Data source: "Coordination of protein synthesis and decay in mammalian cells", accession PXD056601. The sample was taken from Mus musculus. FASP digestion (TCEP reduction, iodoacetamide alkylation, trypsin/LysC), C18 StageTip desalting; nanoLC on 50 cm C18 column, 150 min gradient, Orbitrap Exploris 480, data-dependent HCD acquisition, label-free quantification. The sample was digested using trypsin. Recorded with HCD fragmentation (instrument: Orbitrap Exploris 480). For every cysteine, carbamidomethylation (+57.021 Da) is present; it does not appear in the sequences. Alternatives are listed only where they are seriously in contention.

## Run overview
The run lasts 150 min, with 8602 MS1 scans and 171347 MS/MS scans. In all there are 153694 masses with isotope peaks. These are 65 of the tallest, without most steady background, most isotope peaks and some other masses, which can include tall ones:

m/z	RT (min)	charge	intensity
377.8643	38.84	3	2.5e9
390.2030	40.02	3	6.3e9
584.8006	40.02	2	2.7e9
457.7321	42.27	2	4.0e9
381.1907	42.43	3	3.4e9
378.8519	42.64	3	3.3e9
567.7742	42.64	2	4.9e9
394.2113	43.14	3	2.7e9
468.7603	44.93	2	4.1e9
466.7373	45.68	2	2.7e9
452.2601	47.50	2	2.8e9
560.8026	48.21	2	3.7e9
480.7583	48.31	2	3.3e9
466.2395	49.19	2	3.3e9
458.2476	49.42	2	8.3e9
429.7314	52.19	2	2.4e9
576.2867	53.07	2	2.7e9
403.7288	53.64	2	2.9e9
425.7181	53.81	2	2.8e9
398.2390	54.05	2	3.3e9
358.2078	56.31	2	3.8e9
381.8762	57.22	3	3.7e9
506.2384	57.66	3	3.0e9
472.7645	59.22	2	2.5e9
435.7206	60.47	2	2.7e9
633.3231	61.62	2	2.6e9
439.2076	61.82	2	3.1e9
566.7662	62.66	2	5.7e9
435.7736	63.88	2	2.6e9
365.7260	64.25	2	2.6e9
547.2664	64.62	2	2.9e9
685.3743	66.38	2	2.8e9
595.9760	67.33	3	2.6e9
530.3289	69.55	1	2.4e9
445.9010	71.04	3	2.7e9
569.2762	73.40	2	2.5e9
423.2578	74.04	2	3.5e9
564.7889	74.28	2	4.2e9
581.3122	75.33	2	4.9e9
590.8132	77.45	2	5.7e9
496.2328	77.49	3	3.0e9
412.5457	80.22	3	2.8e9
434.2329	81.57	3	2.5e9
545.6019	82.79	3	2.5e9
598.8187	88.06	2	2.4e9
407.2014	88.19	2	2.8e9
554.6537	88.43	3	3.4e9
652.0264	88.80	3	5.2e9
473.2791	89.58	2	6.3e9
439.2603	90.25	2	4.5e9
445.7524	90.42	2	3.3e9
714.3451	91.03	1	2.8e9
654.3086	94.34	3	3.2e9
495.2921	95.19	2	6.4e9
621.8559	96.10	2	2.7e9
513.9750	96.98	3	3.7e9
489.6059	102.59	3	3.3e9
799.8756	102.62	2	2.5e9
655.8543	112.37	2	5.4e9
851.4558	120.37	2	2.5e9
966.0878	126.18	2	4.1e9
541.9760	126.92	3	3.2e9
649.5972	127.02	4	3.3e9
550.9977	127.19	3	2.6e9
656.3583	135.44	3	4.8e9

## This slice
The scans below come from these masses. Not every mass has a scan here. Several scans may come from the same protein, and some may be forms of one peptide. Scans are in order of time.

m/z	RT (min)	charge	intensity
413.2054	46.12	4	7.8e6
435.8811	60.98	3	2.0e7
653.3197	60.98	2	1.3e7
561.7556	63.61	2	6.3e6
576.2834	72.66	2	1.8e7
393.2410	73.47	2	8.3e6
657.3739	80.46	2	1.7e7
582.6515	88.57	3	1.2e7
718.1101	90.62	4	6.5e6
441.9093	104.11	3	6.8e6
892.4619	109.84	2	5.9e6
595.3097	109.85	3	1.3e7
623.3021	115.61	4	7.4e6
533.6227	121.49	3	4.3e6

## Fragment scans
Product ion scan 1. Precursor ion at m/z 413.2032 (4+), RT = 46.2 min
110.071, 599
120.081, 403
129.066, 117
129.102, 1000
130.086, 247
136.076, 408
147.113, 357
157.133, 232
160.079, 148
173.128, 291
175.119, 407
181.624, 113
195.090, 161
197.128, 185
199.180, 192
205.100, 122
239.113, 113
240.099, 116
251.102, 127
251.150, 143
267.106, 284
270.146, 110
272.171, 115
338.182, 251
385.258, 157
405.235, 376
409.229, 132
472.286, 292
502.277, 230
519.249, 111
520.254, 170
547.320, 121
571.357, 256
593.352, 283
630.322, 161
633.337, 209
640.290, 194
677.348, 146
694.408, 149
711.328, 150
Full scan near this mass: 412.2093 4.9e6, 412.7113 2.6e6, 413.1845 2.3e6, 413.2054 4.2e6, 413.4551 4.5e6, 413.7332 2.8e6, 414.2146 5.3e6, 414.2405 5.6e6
Proposed peptide: GEHLLHEPMEDSKK [possible]
From: Utrophin (Utrn, E9Q6R7), if the peptide is right
Fragment assignments:
110.071, 599 immonium H
120.081, 403 unassigned
129.066, 117 unassigned
129.102, 1000 y(1)-H2O
130.086, 247 y(1)-NH3
136.076, 408 unassigned
147.113, 357 y(1)
157.133, 232 unassigned
160.079, 148 unassigned
173.128, 291 unassigned
175.119, 407 unassigned
181.624, 113 y(3)²⁺
195.090, 161 unassigned
197.128, 185 unassigned
199.180, 192 unassigned
205.100, 122 unassigned
239.113, 113 unassigned
240.099, 116 unassigned
251.102, 127 unassigned
251.150, 143 unassigned
267.106, 284 unassigned
270.146, 110 unassigned
272.171, 115 unassigned
338.182, 251 unassigned
385.258, 157 unassigned
405.235, 376 unassigned
409.229, 132 unassigned
472.286, 292 unassigned
502.277, 230 unassigned
519.249, 111 unassigned
520.254, 170 unassigned
547.320, 121 unassigned
571.357, 256 unassigned
593.352, 283 unassigned
630.322, 161 unassigned
633.337, 209 unassigned
640.290, 194 unassigned
677.348, 146 unassigned
694.408, 149 unassigned
711.328, 150 unassigned

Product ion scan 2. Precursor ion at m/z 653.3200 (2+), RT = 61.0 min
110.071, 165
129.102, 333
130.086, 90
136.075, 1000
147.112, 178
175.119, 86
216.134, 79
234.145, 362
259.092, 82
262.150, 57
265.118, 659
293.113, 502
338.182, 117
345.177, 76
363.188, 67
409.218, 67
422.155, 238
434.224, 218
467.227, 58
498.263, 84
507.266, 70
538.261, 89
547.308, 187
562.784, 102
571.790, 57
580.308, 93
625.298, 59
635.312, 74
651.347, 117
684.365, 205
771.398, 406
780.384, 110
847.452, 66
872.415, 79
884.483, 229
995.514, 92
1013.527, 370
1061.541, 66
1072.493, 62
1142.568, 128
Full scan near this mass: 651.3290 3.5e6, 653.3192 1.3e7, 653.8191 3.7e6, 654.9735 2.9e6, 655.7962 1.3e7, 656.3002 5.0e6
Proposed peptide: YEELSHLAESK [confident]
From: Utrophin (Utrn, E9Q6R7)
Fragment assignments:
110.071, 165 immonium H
129.102, 333 y(1)-H2O
130.086, 90 y(1)-NH3
136.075, 1000 immonium Y
147.112, 178 y(1)
175.119, 86 unassigned
216.134, 79 y(2)-H2O
234.145, 362 y(2)
259.092, 82 int(EE)
262.150, 57 unassigned
265.118, 659 a(2)
293.113, 502 b(2)
338.182, 117 int(LSH)
345.177, 76 y(3)-H2O
363.188, 67 y(3)
409.218, 67 int(SHLA)
422.155, 238 b(3)
434.224, 218 y(4)
467.227, 58 int(ELSH)
498.263, 84 y(9)-H2O²⁺
507.266, 70 y(9)²⁺
538.261, 89 unassigned
547.308, 187 y(5)
562.784, 102 y(10)-H2O²⁺
571.790, 57 y(10)²⁺
580.308, 93 unassigned
625.298, 59 unassigned
635.312, 74 unassigned
651.347, 117 unassigned
684.365, 205 y(6)
771.398, 406 y(7)
780.384, 110 unassigned
847.452, 66 unassigned
872.415, 79 b(7)
884.483, 229 y(8)
995.514, 92 y(9)-H2O
1013.527, 370 y(9)
1061.541, 66 unassigned
1072.493, 62 b(9)
1142.568, 128 y(10)

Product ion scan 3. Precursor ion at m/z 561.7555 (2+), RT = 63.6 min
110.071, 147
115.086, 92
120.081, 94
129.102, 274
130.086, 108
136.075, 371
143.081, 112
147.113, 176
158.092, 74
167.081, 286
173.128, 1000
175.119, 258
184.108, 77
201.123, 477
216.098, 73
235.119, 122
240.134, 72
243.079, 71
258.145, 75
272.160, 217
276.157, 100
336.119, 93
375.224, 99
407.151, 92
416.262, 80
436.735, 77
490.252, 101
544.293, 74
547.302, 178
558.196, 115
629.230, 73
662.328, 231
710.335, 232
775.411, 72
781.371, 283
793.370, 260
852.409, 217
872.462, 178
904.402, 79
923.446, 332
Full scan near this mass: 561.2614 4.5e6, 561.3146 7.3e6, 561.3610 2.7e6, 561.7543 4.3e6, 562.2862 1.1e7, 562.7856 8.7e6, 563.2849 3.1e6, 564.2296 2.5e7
Proposed peptide: GGSQMDMLQR [confident]
From: Utrophin (Utrn, E9Q6R7)
Fragment assignments:
110.071, 147 unassigned
115.086, 92 unassigned
120.081, 94 unassigned
129.102, 274 unassigned
130.086, 108 unassigned
136.075, 371 unassigned
143.081, 112 unassigned
147.113, 176 unassigned
158.092, 74 y(1)-NH3
167.081, 286 unassigned
173.128, 1000 unassigned
175.119, 258 y(1)
184.108, 77 unassigned
201.123, 477 unassigned
216.098, 73 unassigned
235.119, 122 unassigned
240.134, 72 unassigned
243.079, 71 unassigned
258.145, 75 unassigned
272.160, 217 unassigned
276.157, 100 unassigned
336.119, 93 unassigned
375.224, 99 unassigned
407.151, 92 unassigned
416.262, 80 y(3)
436.735, 77 unassigned
490.252, 101 unassigned
544.293, 74 unassigned
547.302, 178 y(4)
558.196, 115 b(6)-H2O
629.230, 73 unassigned
662.328, 231 y(5)
710.335, 232 unassigned
775.411, 72 unassigned
781.371, 283 unassigned
793.370, 260 y(6)
852.409, 217 unassigned
872.462, 178 unassigned
904.402, 79 y(7)-NH3
923.446, 332 unassigned
Further peaks fit a co-eluting peptide: SLAAAGYDVEK [z=2] - y(1) 147.113, b(2) 201.123, b(3) 272.160, y(2) 276.157, y(3) 375.224, y(4) 490.252, y(6) 710.335, y(7) 781.371, y(8) 852.409, y(9) 923.446

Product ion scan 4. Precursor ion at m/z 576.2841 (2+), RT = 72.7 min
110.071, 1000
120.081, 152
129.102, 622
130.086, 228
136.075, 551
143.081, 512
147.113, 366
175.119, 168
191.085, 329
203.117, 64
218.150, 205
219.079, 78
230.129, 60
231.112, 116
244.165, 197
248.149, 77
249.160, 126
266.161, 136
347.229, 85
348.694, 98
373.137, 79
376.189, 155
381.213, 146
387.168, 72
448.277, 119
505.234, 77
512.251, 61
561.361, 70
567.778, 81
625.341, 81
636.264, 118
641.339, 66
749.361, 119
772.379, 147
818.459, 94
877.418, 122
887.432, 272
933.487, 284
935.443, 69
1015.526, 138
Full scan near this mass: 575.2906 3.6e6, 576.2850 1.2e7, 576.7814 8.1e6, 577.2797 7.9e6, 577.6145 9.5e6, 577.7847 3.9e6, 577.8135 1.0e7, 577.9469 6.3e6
Proposed peptide: SMDEQLTSLK [confident]
From: Utrophin (Utrn, E9Q6R7)
Fragment assignments:
110.071, 1000 unassigned
120.081, 152 unassigned
129.102, 622 y(1)-H2O
130.086, 228 y(1)-NH3
136.075, 551 unassigned
143.081, 512 unassigned
147.113, 366 y(1)
175.119, 168 unassigned
191.085, 329 a(2)
203.117, 64 unassigned
218.150, 205 unassigned
219.079, 78 b(2)
230.129, 60 unassigned
231.112, 116 unassigned
244.165, 197 unassigned
248.149, 77 unassigned
249.160, 126 unassigned
266.161, 136 unassigned
347.229, 85 y(3)
348.694, 98 unassigned
373.137, 79 int(DEQ)
376.189, 155 unassigned
381.213, 146 unassigned
387.168, 72 unassigned
448.277, 119 y(4)
505.234, 77 unassigned
512.251, 61 unassigned
561.361, 70 y(5)
567.778, 81 unassigned
625.341, 81 unassigned
636.264, 118 unassigned
641.339, 66 unassigned
749.361, 119 unassigned
772.379, 147 unassigned
818.459, 94 y(7)
877.418, 122 unassigned
887.432, 272 unassigned
933.487, 284 y(8)
935.443, 69 unassigned
1015.526, 138 unassigned

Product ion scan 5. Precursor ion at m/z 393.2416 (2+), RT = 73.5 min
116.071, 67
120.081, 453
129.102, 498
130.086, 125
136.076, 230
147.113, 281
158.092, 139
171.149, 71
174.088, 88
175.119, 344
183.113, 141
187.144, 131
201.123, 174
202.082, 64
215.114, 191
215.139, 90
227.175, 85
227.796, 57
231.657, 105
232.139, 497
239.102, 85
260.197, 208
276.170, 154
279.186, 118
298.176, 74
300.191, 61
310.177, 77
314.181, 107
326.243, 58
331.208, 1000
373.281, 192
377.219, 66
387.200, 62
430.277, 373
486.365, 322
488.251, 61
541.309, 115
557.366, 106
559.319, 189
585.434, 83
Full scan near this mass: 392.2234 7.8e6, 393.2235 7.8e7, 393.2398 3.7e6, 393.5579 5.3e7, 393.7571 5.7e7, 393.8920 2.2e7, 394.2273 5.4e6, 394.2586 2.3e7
Proposed peptide: EVPSLLK [likely]; else DISPLLK [unlikely]
The evidence is split between these peptides.
From: Utrophin (Utrn, E9Q6R7), if the peptide is right
Fragment assignments for the leading candidate:
116.071, 67 unassigned
120.081, 453 unassigned
129.102, 498 y(1)-H2O
130.086, 125 y(1)-NH3
136.076, 230 unassigned
147.113, 281 y(1)
158.092, 139 unassigned
171.149, 71 unassigned
174.088, 88 unassigned
175.119, 344 unassigned
183.113, 141 unassigned
187.144, 131 unassigned
201.123, 174 a(2)
202.082, 64 unassigned
215.114, 191 unassigned
215.139, 90 unassigned
227.175, 85 unassigned
227.796, 57 unassigned
231.657, 105 unassigned
232.139, 497 unassigned
239.102, 85 unassigned
260.197, 208 y(2)
276.170, 154 unassigned
279.186, 118 y(5)²⁺
298.176, 74 a(3)
300.191, 61 unassigned
310.177, 77 unassigned
314.181, 107 unassigned
326.243, 58 unassigned
331.208, 1000 unassigned
373.281, 192 y(3)
377.219, 66 unassigned
387.200, 62 unassigned
430.277, 373 unassigned
486.365, 322 unassigned
488.251, 61 unassigned
541.309, 115 unassigned
557.366, 106 y(5)
559.319, 189 unassigned
585.434, 83 unassigned
Further peaks fit a co-eluting peptide: FKTIEEVVGR [z=3] - y(1) 175.119, y(2) 232.139, b(2) 276.170, y(3) 331.208, b(3) 377.219, y(4) 430.277, y(5) 559.319

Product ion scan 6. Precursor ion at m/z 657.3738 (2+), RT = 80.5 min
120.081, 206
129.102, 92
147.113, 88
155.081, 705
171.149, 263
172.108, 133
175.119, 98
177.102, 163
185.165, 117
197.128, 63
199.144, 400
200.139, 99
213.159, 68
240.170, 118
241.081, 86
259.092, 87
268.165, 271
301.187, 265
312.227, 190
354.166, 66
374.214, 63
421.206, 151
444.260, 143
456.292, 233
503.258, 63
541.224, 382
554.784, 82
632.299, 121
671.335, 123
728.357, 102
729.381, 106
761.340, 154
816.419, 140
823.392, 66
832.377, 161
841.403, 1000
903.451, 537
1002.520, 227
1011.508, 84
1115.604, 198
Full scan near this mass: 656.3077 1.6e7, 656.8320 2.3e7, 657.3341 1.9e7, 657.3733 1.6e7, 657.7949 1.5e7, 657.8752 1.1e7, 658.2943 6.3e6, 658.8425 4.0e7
Proposed peptide: VVLVSSASDAPLR [confident]
From: Utrophin (Utrn, E9Q6R7)
Fragment assignments:
120.081, 206 unassigned
129.102, 92 unassigned
147.113, 88 unassigned
155.081, 705 unassigned
171.149, 263 a(2)
172.108, 133 unassigned
175.119, 98 y(1)
177.102, 163 unassigned
185.165, 117 unassigned
197.128, 63 unassigned
199.144, 400 b(2)
200.139, 99 unassigned
213.159, 68 unassigned
240.170, 118 unassigned
241.081, 86 unassigned
259.092, 87 unassigned
268.165, 271 unassigned
301.187, 265 unassigned
312.227, 190 b(3)
354.166, 66 unassigned
374.214, 63 unassigned
421.206, 151 unassigned
444.260, 143 unassigned
456.292, 233 y(4)
503.258, 63 unassigned
541.224, 382 unassigned
554.784, 82 unassigned
632.299, 121 unassigned
671.335, 123 unassigned
728.357, 102 unassigned
729.381, 106 y(7)
761.340, 154 unassigned
816.419, 140 y(8)
823.392, 66 unassigned
832.377, 161 unassigned
841.403, 1000 unassigned
903.451, 537 y(9)
1002.520, 227 y(10)
1011.508, 84 unassigned
1115.604, 198 y(11)

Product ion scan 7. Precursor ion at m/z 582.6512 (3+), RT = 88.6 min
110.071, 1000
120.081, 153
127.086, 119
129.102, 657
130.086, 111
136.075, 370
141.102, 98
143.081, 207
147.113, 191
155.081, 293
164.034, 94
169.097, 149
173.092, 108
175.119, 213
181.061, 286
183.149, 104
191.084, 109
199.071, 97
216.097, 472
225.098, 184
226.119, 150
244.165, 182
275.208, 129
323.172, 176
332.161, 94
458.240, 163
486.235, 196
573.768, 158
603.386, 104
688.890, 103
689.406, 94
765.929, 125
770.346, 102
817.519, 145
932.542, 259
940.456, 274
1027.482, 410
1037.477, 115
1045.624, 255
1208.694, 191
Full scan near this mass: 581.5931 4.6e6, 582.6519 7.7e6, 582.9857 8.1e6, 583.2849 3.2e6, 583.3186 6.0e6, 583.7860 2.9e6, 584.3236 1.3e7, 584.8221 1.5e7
Proposed peptide: SQPGPAYLDTLNTLKK [confident]
From: Utrophin (Utrn, E9Q6R7)
Fragment assignments:
110.071, 1000 unassigned
120.081, 153 unassigned
127.086, 119 unassigned
129.102, 657 y(1)-H2O
130.086, 111 y(1)-NH3
136.075, 370 immonium Y
141.102, 98 unassigned
143.081, 207 unassigned
147.113, 191 y(1)
155.081, 293 unassigned
164.034, 94 unassigned
169.097, 149 unassigned
173.092, 108 unassigned
175.119, 213 unassigned
181.061, 286 unassigned
183.149, 104 unassigned
191.084, 109 unassigned
199.071, 97 b(2)-NH3
216.097, 472 b(2)
225.098, 184 unassigned
226.119, 150 int(GPA)
244.165, 182 unassigned
275.208, 129 y(2)
323.172, 176 int(PGPA)
332.161, 94 int(PAY)
458.240, 163 unassigned
486.235, 196 int(PGPAY)
573.768, 158 unassigned
603.386, 104 y(5)
688.890, 103 y(12)²⁺
689.406, 94 unassigned
765.929, 125 y(14)²⁺
770.346, 102 unassigned
817.519, 145 y(7)
932.542, 259 y(8)
940.456, 274 unassigned
1027.482, 410 unassigned
1037.477, 115 unassigned
1045.624, 255 y(9)
1208.694, 191 y(10)

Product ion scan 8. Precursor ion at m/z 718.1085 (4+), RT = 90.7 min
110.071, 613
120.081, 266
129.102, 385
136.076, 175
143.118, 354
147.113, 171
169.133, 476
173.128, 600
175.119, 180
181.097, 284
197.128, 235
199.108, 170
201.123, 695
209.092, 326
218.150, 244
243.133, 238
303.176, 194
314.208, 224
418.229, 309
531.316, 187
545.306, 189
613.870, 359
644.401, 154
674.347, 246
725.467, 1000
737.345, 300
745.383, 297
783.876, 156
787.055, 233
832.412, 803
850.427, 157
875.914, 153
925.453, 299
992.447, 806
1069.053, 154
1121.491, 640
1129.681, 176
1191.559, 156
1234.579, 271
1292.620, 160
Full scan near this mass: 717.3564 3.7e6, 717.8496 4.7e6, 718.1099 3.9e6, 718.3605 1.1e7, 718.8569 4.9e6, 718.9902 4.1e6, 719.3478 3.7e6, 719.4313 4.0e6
Proposed peptide: GLPVGSPPDSIVSPHHTSEDSELIAEAK [probable]
From: Utrophin (Utrn, E9Q6R7)
Fragment assignments:
110.071, 613 immonium H
120.081, 266 unassigned
129.102, 385 y(1)-H2O
136.076, 175 unassigned
143.118, 354 a(2)
147.113, 171 y(1)
169.133, 476 unassigned
173.128, 600 unassigned
175.119, 180 unassigned
181.097, 284 unassigned
197.128, 235 unassigned
199.108, 170 unassigned
201.123, 695 y(2)-NH3
209.092, 326 unassigned
218.150, 244 y(2)
243.133, 238 unassigned
303.176, 194 unassigned
314.208, 224 unassigned
418.229, 309 y(4)
531.316, 187 y(5)
545.306, 189 unassigned
613.870, 359 unassigned
644.401, 154 y(6)
674.347, 246 unassigned
725.467, 1000 unassigned
737.345, 300 unassigned
745.383, 297 unassigned
783.876, 156 y(14)²⁺
787.055, 233 y(22)³⁺
832.412, 803 y(15)²⁺
850.427, 157 unassigned
875.914, 153 y(16)²⁺
925.453, 299 y(17)²⁺
992.447, 806 unassigned
1069.053, 154 unassigned
1121.491, 640 unassigned
1129.681, 176 unassigned
1191.559, 156 y(11)
1234.579, 271 unassigned
1292.620, 160 y(12)
Further peaks fit a co-eluting peptide: SLLECSAEEIAGR [z=2] - y(1) 175.119, y(3) 303.176, b(3) 314.208, y(5) 545.306, y(6) 674.347, y(7) 745.383, y(9) 992.447, y(10) 1121.491, y(11) 1234.579

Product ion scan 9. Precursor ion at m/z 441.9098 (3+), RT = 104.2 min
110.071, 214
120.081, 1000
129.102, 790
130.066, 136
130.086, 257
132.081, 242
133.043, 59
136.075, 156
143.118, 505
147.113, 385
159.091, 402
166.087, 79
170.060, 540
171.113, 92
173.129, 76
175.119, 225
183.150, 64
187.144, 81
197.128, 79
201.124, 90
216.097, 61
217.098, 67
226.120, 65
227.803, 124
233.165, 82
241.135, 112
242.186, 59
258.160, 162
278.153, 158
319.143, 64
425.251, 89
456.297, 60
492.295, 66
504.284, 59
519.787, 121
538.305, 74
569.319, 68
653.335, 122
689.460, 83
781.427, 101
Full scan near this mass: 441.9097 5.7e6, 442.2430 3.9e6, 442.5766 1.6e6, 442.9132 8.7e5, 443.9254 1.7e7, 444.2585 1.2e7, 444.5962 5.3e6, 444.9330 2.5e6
Proposed peptide: WVSGIKDFLMK [confident]
From: Utrophin (Utrn, E9Q6R7)
Fragment assignments:
110.071, 214 unassigned
120.081, 1000 immonium F
129.102, 790 y(1)-H2O
130.066, 136 unassigned
130.086, 257 y(1)-NH3
132.081, 242 unassigned
133.043, 59 unassigned
136.075, 156 unassigned
143.118, 505 unassigned
147.113, 385 y(1)
159.091, 402 immonium W
166.087, 79 unassigned
170.060, 540 unassigned
171.113, 92 unassigned
173.129, 76 unassigned
175.119, 225 unassigned
183.150, 64 unassigned
187.144, 81 unassigned
197.128, 79 unassigned
201.124, 90 unassigned
216.097, 61 unassigned
217.098, 67 unassigned
226.120, 65 unassigned
227.803, 124 unassigned
233.165, 82 unassigned
241.135, 112 unassigned
242.186, 59 unassigned
258.160, 162 a(2)
278.153, 158 y(2)
319.143, 64 unassigned
425.251, 89 unassigned
456.297, 60 unassigned
492.295, 66 unassigned
504.284, 59 int(IKDF)
519.787, 121 y(9)²⁺
538.305, 74 y(4)
569.319, 68 y(10)²⁺
653.335, 122 y(5)
689.460, 83 unassigned
781.427, 101 y(6)

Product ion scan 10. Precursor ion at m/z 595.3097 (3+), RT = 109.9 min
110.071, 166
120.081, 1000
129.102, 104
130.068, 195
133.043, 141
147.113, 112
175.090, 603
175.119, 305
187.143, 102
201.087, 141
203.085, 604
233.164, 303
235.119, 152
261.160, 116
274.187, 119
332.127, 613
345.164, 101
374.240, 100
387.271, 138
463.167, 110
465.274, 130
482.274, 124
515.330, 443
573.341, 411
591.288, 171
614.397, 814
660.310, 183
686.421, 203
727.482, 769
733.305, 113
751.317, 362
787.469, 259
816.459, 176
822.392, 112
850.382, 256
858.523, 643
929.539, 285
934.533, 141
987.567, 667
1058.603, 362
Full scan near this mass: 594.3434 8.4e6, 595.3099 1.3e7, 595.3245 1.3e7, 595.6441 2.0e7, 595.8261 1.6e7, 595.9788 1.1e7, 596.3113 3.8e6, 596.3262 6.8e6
Proposed peptide: HPQLDCVFTLAQNLK [confident]
From: Utrophin (Utrn, E9Q6R7)
Fragment assignments:
110.071, 166 immonium H
120.081, 1000 immonium F
129.102, 104 y(1)-H2O
130.068, 195 unassigned
133.043, 141 immonium C(cam)
147.113, 112 y(1)
175.090, 603 unassigned
175.119, 305 unassigned
187.143, 102 unassigned
201.087, 141 unassigned
203.085, 604 unassigned
233.164, 303 unassigned
235.119, 152 b(2)
261.160, 116 unassigned
274.187, 119 unassigned
332.127, 613 unassigned
345.164, 101 b(3)-H2O
374.240, 100 y(3)
387.271, 138 unassigned
463.167, 110 unassigned
465.274, 130 unassigned
482.274, 124 unassigned
515.330, 443 unassigned
573.341, 411 y(5)
591.288, 171 b(5)
614.397, 814 unassigned
660.310, 183 unassigned
686.421, 203 y(6)
727.482, 769 unassigned
733.305, 113 b(6)-H2O
751.317, 362 b(6)
787.469, 259 y(7)
816.459, 176 unassigned
822.392, 112 a(7)
850.382, 256 b(7)
858.523, 643 unassigned
929.539, 285 unassigned
934.533, 141 y(8)
987.567, 667 unassigned
1058.603, 362 unassigned

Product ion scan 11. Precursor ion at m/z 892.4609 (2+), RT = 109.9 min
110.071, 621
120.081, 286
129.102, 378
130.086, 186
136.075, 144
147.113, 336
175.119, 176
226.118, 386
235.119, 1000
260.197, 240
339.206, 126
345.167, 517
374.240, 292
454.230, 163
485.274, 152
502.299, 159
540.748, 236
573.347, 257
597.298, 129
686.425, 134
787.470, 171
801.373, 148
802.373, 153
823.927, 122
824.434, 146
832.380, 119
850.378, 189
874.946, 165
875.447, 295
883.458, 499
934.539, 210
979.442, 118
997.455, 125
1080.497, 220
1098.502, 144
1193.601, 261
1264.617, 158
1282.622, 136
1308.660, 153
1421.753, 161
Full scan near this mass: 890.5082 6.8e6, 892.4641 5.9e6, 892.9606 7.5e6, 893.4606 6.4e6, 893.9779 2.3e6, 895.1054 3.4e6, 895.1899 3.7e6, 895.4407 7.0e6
The same neutral mass as scan 10, at another charge and at about the same time. Shared peaks include scan 10's b(2), b(7), y(1), y(3), y(6), y(7) and y(8).
Proposed peptide: HPQLDCVFTLAQNLK [confident]
From: Utrophin (Utrn, E9Q6R7)
Fragment assignments:
110.071, 621 immonium H
120.081, 286 immonium F
129.102, 378 y(1)-H2O
130.086, 186 y(1)-NH3
136.075, 144 unassigned
147.113, 336 y(1)
175.119, 176 unassigned
226.118, 386 int(PQ)
235.119, 1000 b(2)
260.197, 240 y(2)
339.206, 126 unassigned
345.167, 517 b(3)-H2O
374.240, 292 y(3)
454.230, 163 int(PQLD)
485.274, 152 y(4)-NH3
502.299, 159 y(4)
540.748, 236 b(9)-H2O²⁺
573.347, 257 unassigned
597.298, 129 b(10)-H2O²⁺
686.425, 134 y(6)
787.470, 171 y(7)
801.373, 148 unassigned
802.373, 153 unassigned
823.927, 122 y(14)²⁺
824.434, 146 y(14)²⁺ isotope
832.380, 119 b(7)-H2O
850.378, 189 b(7)
874.946, 165 unassigned
875.447, 295 unassigned
883.458, 499 prec-H2O²⁺
934.539, 210 y(8)
979.442, 118 b(8)-H2O
997.455, 125 b(8)
1080.497, 220 b(9)-H2O
1098.502, 144 b(9)
1193.601, 261 unassigned
1264.617, 158 b(11)-H2O
1282.622, 136 b(11)
1308.660, 153 y(11)
1421.753, 161 y(12)

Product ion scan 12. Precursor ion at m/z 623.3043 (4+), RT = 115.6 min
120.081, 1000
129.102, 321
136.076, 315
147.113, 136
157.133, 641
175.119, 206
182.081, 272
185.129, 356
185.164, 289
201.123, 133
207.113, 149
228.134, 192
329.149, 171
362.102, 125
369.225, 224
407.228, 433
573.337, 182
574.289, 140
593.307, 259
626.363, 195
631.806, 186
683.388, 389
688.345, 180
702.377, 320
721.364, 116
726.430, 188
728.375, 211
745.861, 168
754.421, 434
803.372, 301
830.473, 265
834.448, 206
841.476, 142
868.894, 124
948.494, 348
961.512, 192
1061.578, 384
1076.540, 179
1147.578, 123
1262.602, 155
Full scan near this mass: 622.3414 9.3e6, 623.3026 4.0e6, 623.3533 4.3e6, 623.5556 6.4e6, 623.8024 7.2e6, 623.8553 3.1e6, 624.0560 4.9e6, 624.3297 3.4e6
Proposed peptide: LRDLQGAMDDLDADMKEVEAVR [confident]
From: Utrophin (Utrn, E9Q6R7)
Fragment assignments:
120.081, 1000 unassigned
129.102, 321 unassigned
136.076, 315 unassigned
147.113, 136 unassigned
157.133, 641 unassigned
175.119, 206 y(1)
182.081, 272 unassigned
185.129, 356 unassigned
185.164, 289 unassigned
201.123, 133 unassigned
207.113, 149 unassigned
228.134, 192 unassigned
329.149, 171 unassigned
362.102, 125 int(MDD)
369.225, 224 unassigned
407.228, 433 y(7)-NH3²⁺
573.337, 182 y(5)
574.289, 140 y(10)²⁺
593.307, 259 unassigned
626.363, 195 b(5)
631.806, 186 y(11)²⁺
683.388, 389 b(6)
688.345, 180 y(12)²⁺
702.377, 320 y(6)
721.364, 116 unassigned
726.430, 188 a(7)
728.375, 211 unassigned
745.861, 168 y(13)²⁺
754.421, 434 b(7)
803.372, 301 y(14)²⁺
830.473, 265 y(7)
834.448, 206 unassigned
841.476, 142 unassigned
868.894, 124 y(15)²⁺
948.494, 348 unassigned
961.512, 192 y(8)
1061.578, 384 unassigned
1076.540, 179 y(9)
1147.578, 123 y(10)
1262.602, 155 y(11)
Further peaks fit a co-eluting peptide: AILNLQWPYK [z=2] - y(1) 147.113, b(2) 185.129, y(4) 593.307, y(5) 721.364, y(6) 834.448, y(7) 948.494, y(8) 1061.578

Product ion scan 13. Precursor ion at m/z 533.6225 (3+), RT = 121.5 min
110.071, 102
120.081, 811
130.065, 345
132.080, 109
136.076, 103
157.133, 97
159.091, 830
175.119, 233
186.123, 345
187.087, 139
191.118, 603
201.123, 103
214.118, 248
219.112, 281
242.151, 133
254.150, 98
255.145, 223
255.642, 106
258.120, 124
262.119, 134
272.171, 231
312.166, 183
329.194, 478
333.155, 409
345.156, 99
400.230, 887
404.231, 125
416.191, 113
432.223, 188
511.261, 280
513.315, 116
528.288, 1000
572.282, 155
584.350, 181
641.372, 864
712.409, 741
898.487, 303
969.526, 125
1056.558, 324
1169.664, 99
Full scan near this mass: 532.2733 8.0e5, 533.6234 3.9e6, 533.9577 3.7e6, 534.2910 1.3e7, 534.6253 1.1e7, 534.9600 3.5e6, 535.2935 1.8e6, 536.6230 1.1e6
Proposed peptide: WSTLVAEVEALQPR [probable]
From: Utrophin (Utrn, E9Q6R7)
Fragment assignments:
110.071, 102 unassigned
120.081, 811 unassigned
130.065, 345 unassigned
132.080, 109 unassigned
136.076, 103 unassigned
157.133, 97 unassigned
159.091, 830 immonium W
175.119, 233 y(1)
186.123, 345 unassigned
187.087, 139 unassigned
191.118, 603 unassigned
201.123, 103 unassigned
214.118, 248 unassigned
219.112, 281 unassigned
242.151, 133 unassigned
254.150, 98 unassigned
255.145, 223 y(2)-NH3
255.642, 106 unassigned
258.120, 124 unassigned
262.119, 134 unassigned
272.171, 231 y(2)
312.166, 183 unassigned
329.194, 478 unassigned
333.155, 409 unassigned
345.156, 99 unassigned
400.230, 887 y(3)
404.231, 125 unassigned
416.191, 113 unassigned
432.223, 188 unassigned
511.261, 280 unassigned
513.315, 116 y(4)
528.288, 1000 unassigned
572.282, 155 unassigned
584.350, 181 y(5)
641.372, 864 unassigned
712.409, 741 unassigned
898.487, 303 unassigned
969.526, 125 unassigned
1056.558, 324 unassigned
1169.664, 99 unassigned

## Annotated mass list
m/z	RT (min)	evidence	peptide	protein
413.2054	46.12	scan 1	GEHLLHEPMEDSKK (uncertain)	Utrn, if the peptide is right
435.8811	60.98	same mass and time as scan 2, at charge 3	YEELSHLAESK	Utrn
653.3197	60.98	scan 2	YEELSHLAESK	Utrn
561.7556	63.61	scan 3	GGSQMDMLQR	Utrn
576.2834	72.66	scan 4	SMDEQLTSLK	Utrn
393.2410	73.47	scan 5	EVPSLLK (uncertain)	Utrn, if the peptide is right
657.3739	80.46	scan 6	VVLVSSASDAPLR	Utrn
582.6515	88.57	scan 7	SQPGPAYLDTLNTLKK	Utrn
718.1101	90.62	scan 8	GLPVGSPPDSIVSPHHTSEDSELIAEAK	Utrn
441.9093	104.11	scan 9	WVSGIKDFLMK	Utrn
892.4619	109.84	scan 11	HPQLDCVFTLAQNLK	Utrn
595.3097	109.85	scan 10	HPQLDCVFTLAQNLK	Utrn
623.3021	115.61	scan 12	LRDLQGAMDDLDADMKEVEAVR	Utrn
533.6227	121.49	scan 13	WSTLVAEVEALQPR	Utrn

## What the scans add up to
- Scans 2, 3, 4, 6, 7, 8, 9, 10, 11, 12 and 13: 10 peptides of Utrophin (Utrn, E9Q6R7). These scans cover residues 906-921, 1031-1041, 1318-1328, 1413-1422, 1513-1522, 2065-2078, 2206-2218, 2278-2292, 2691-2712 and 3290-3317 of its 3430 residues. Scans 1 and 5 may belong here too.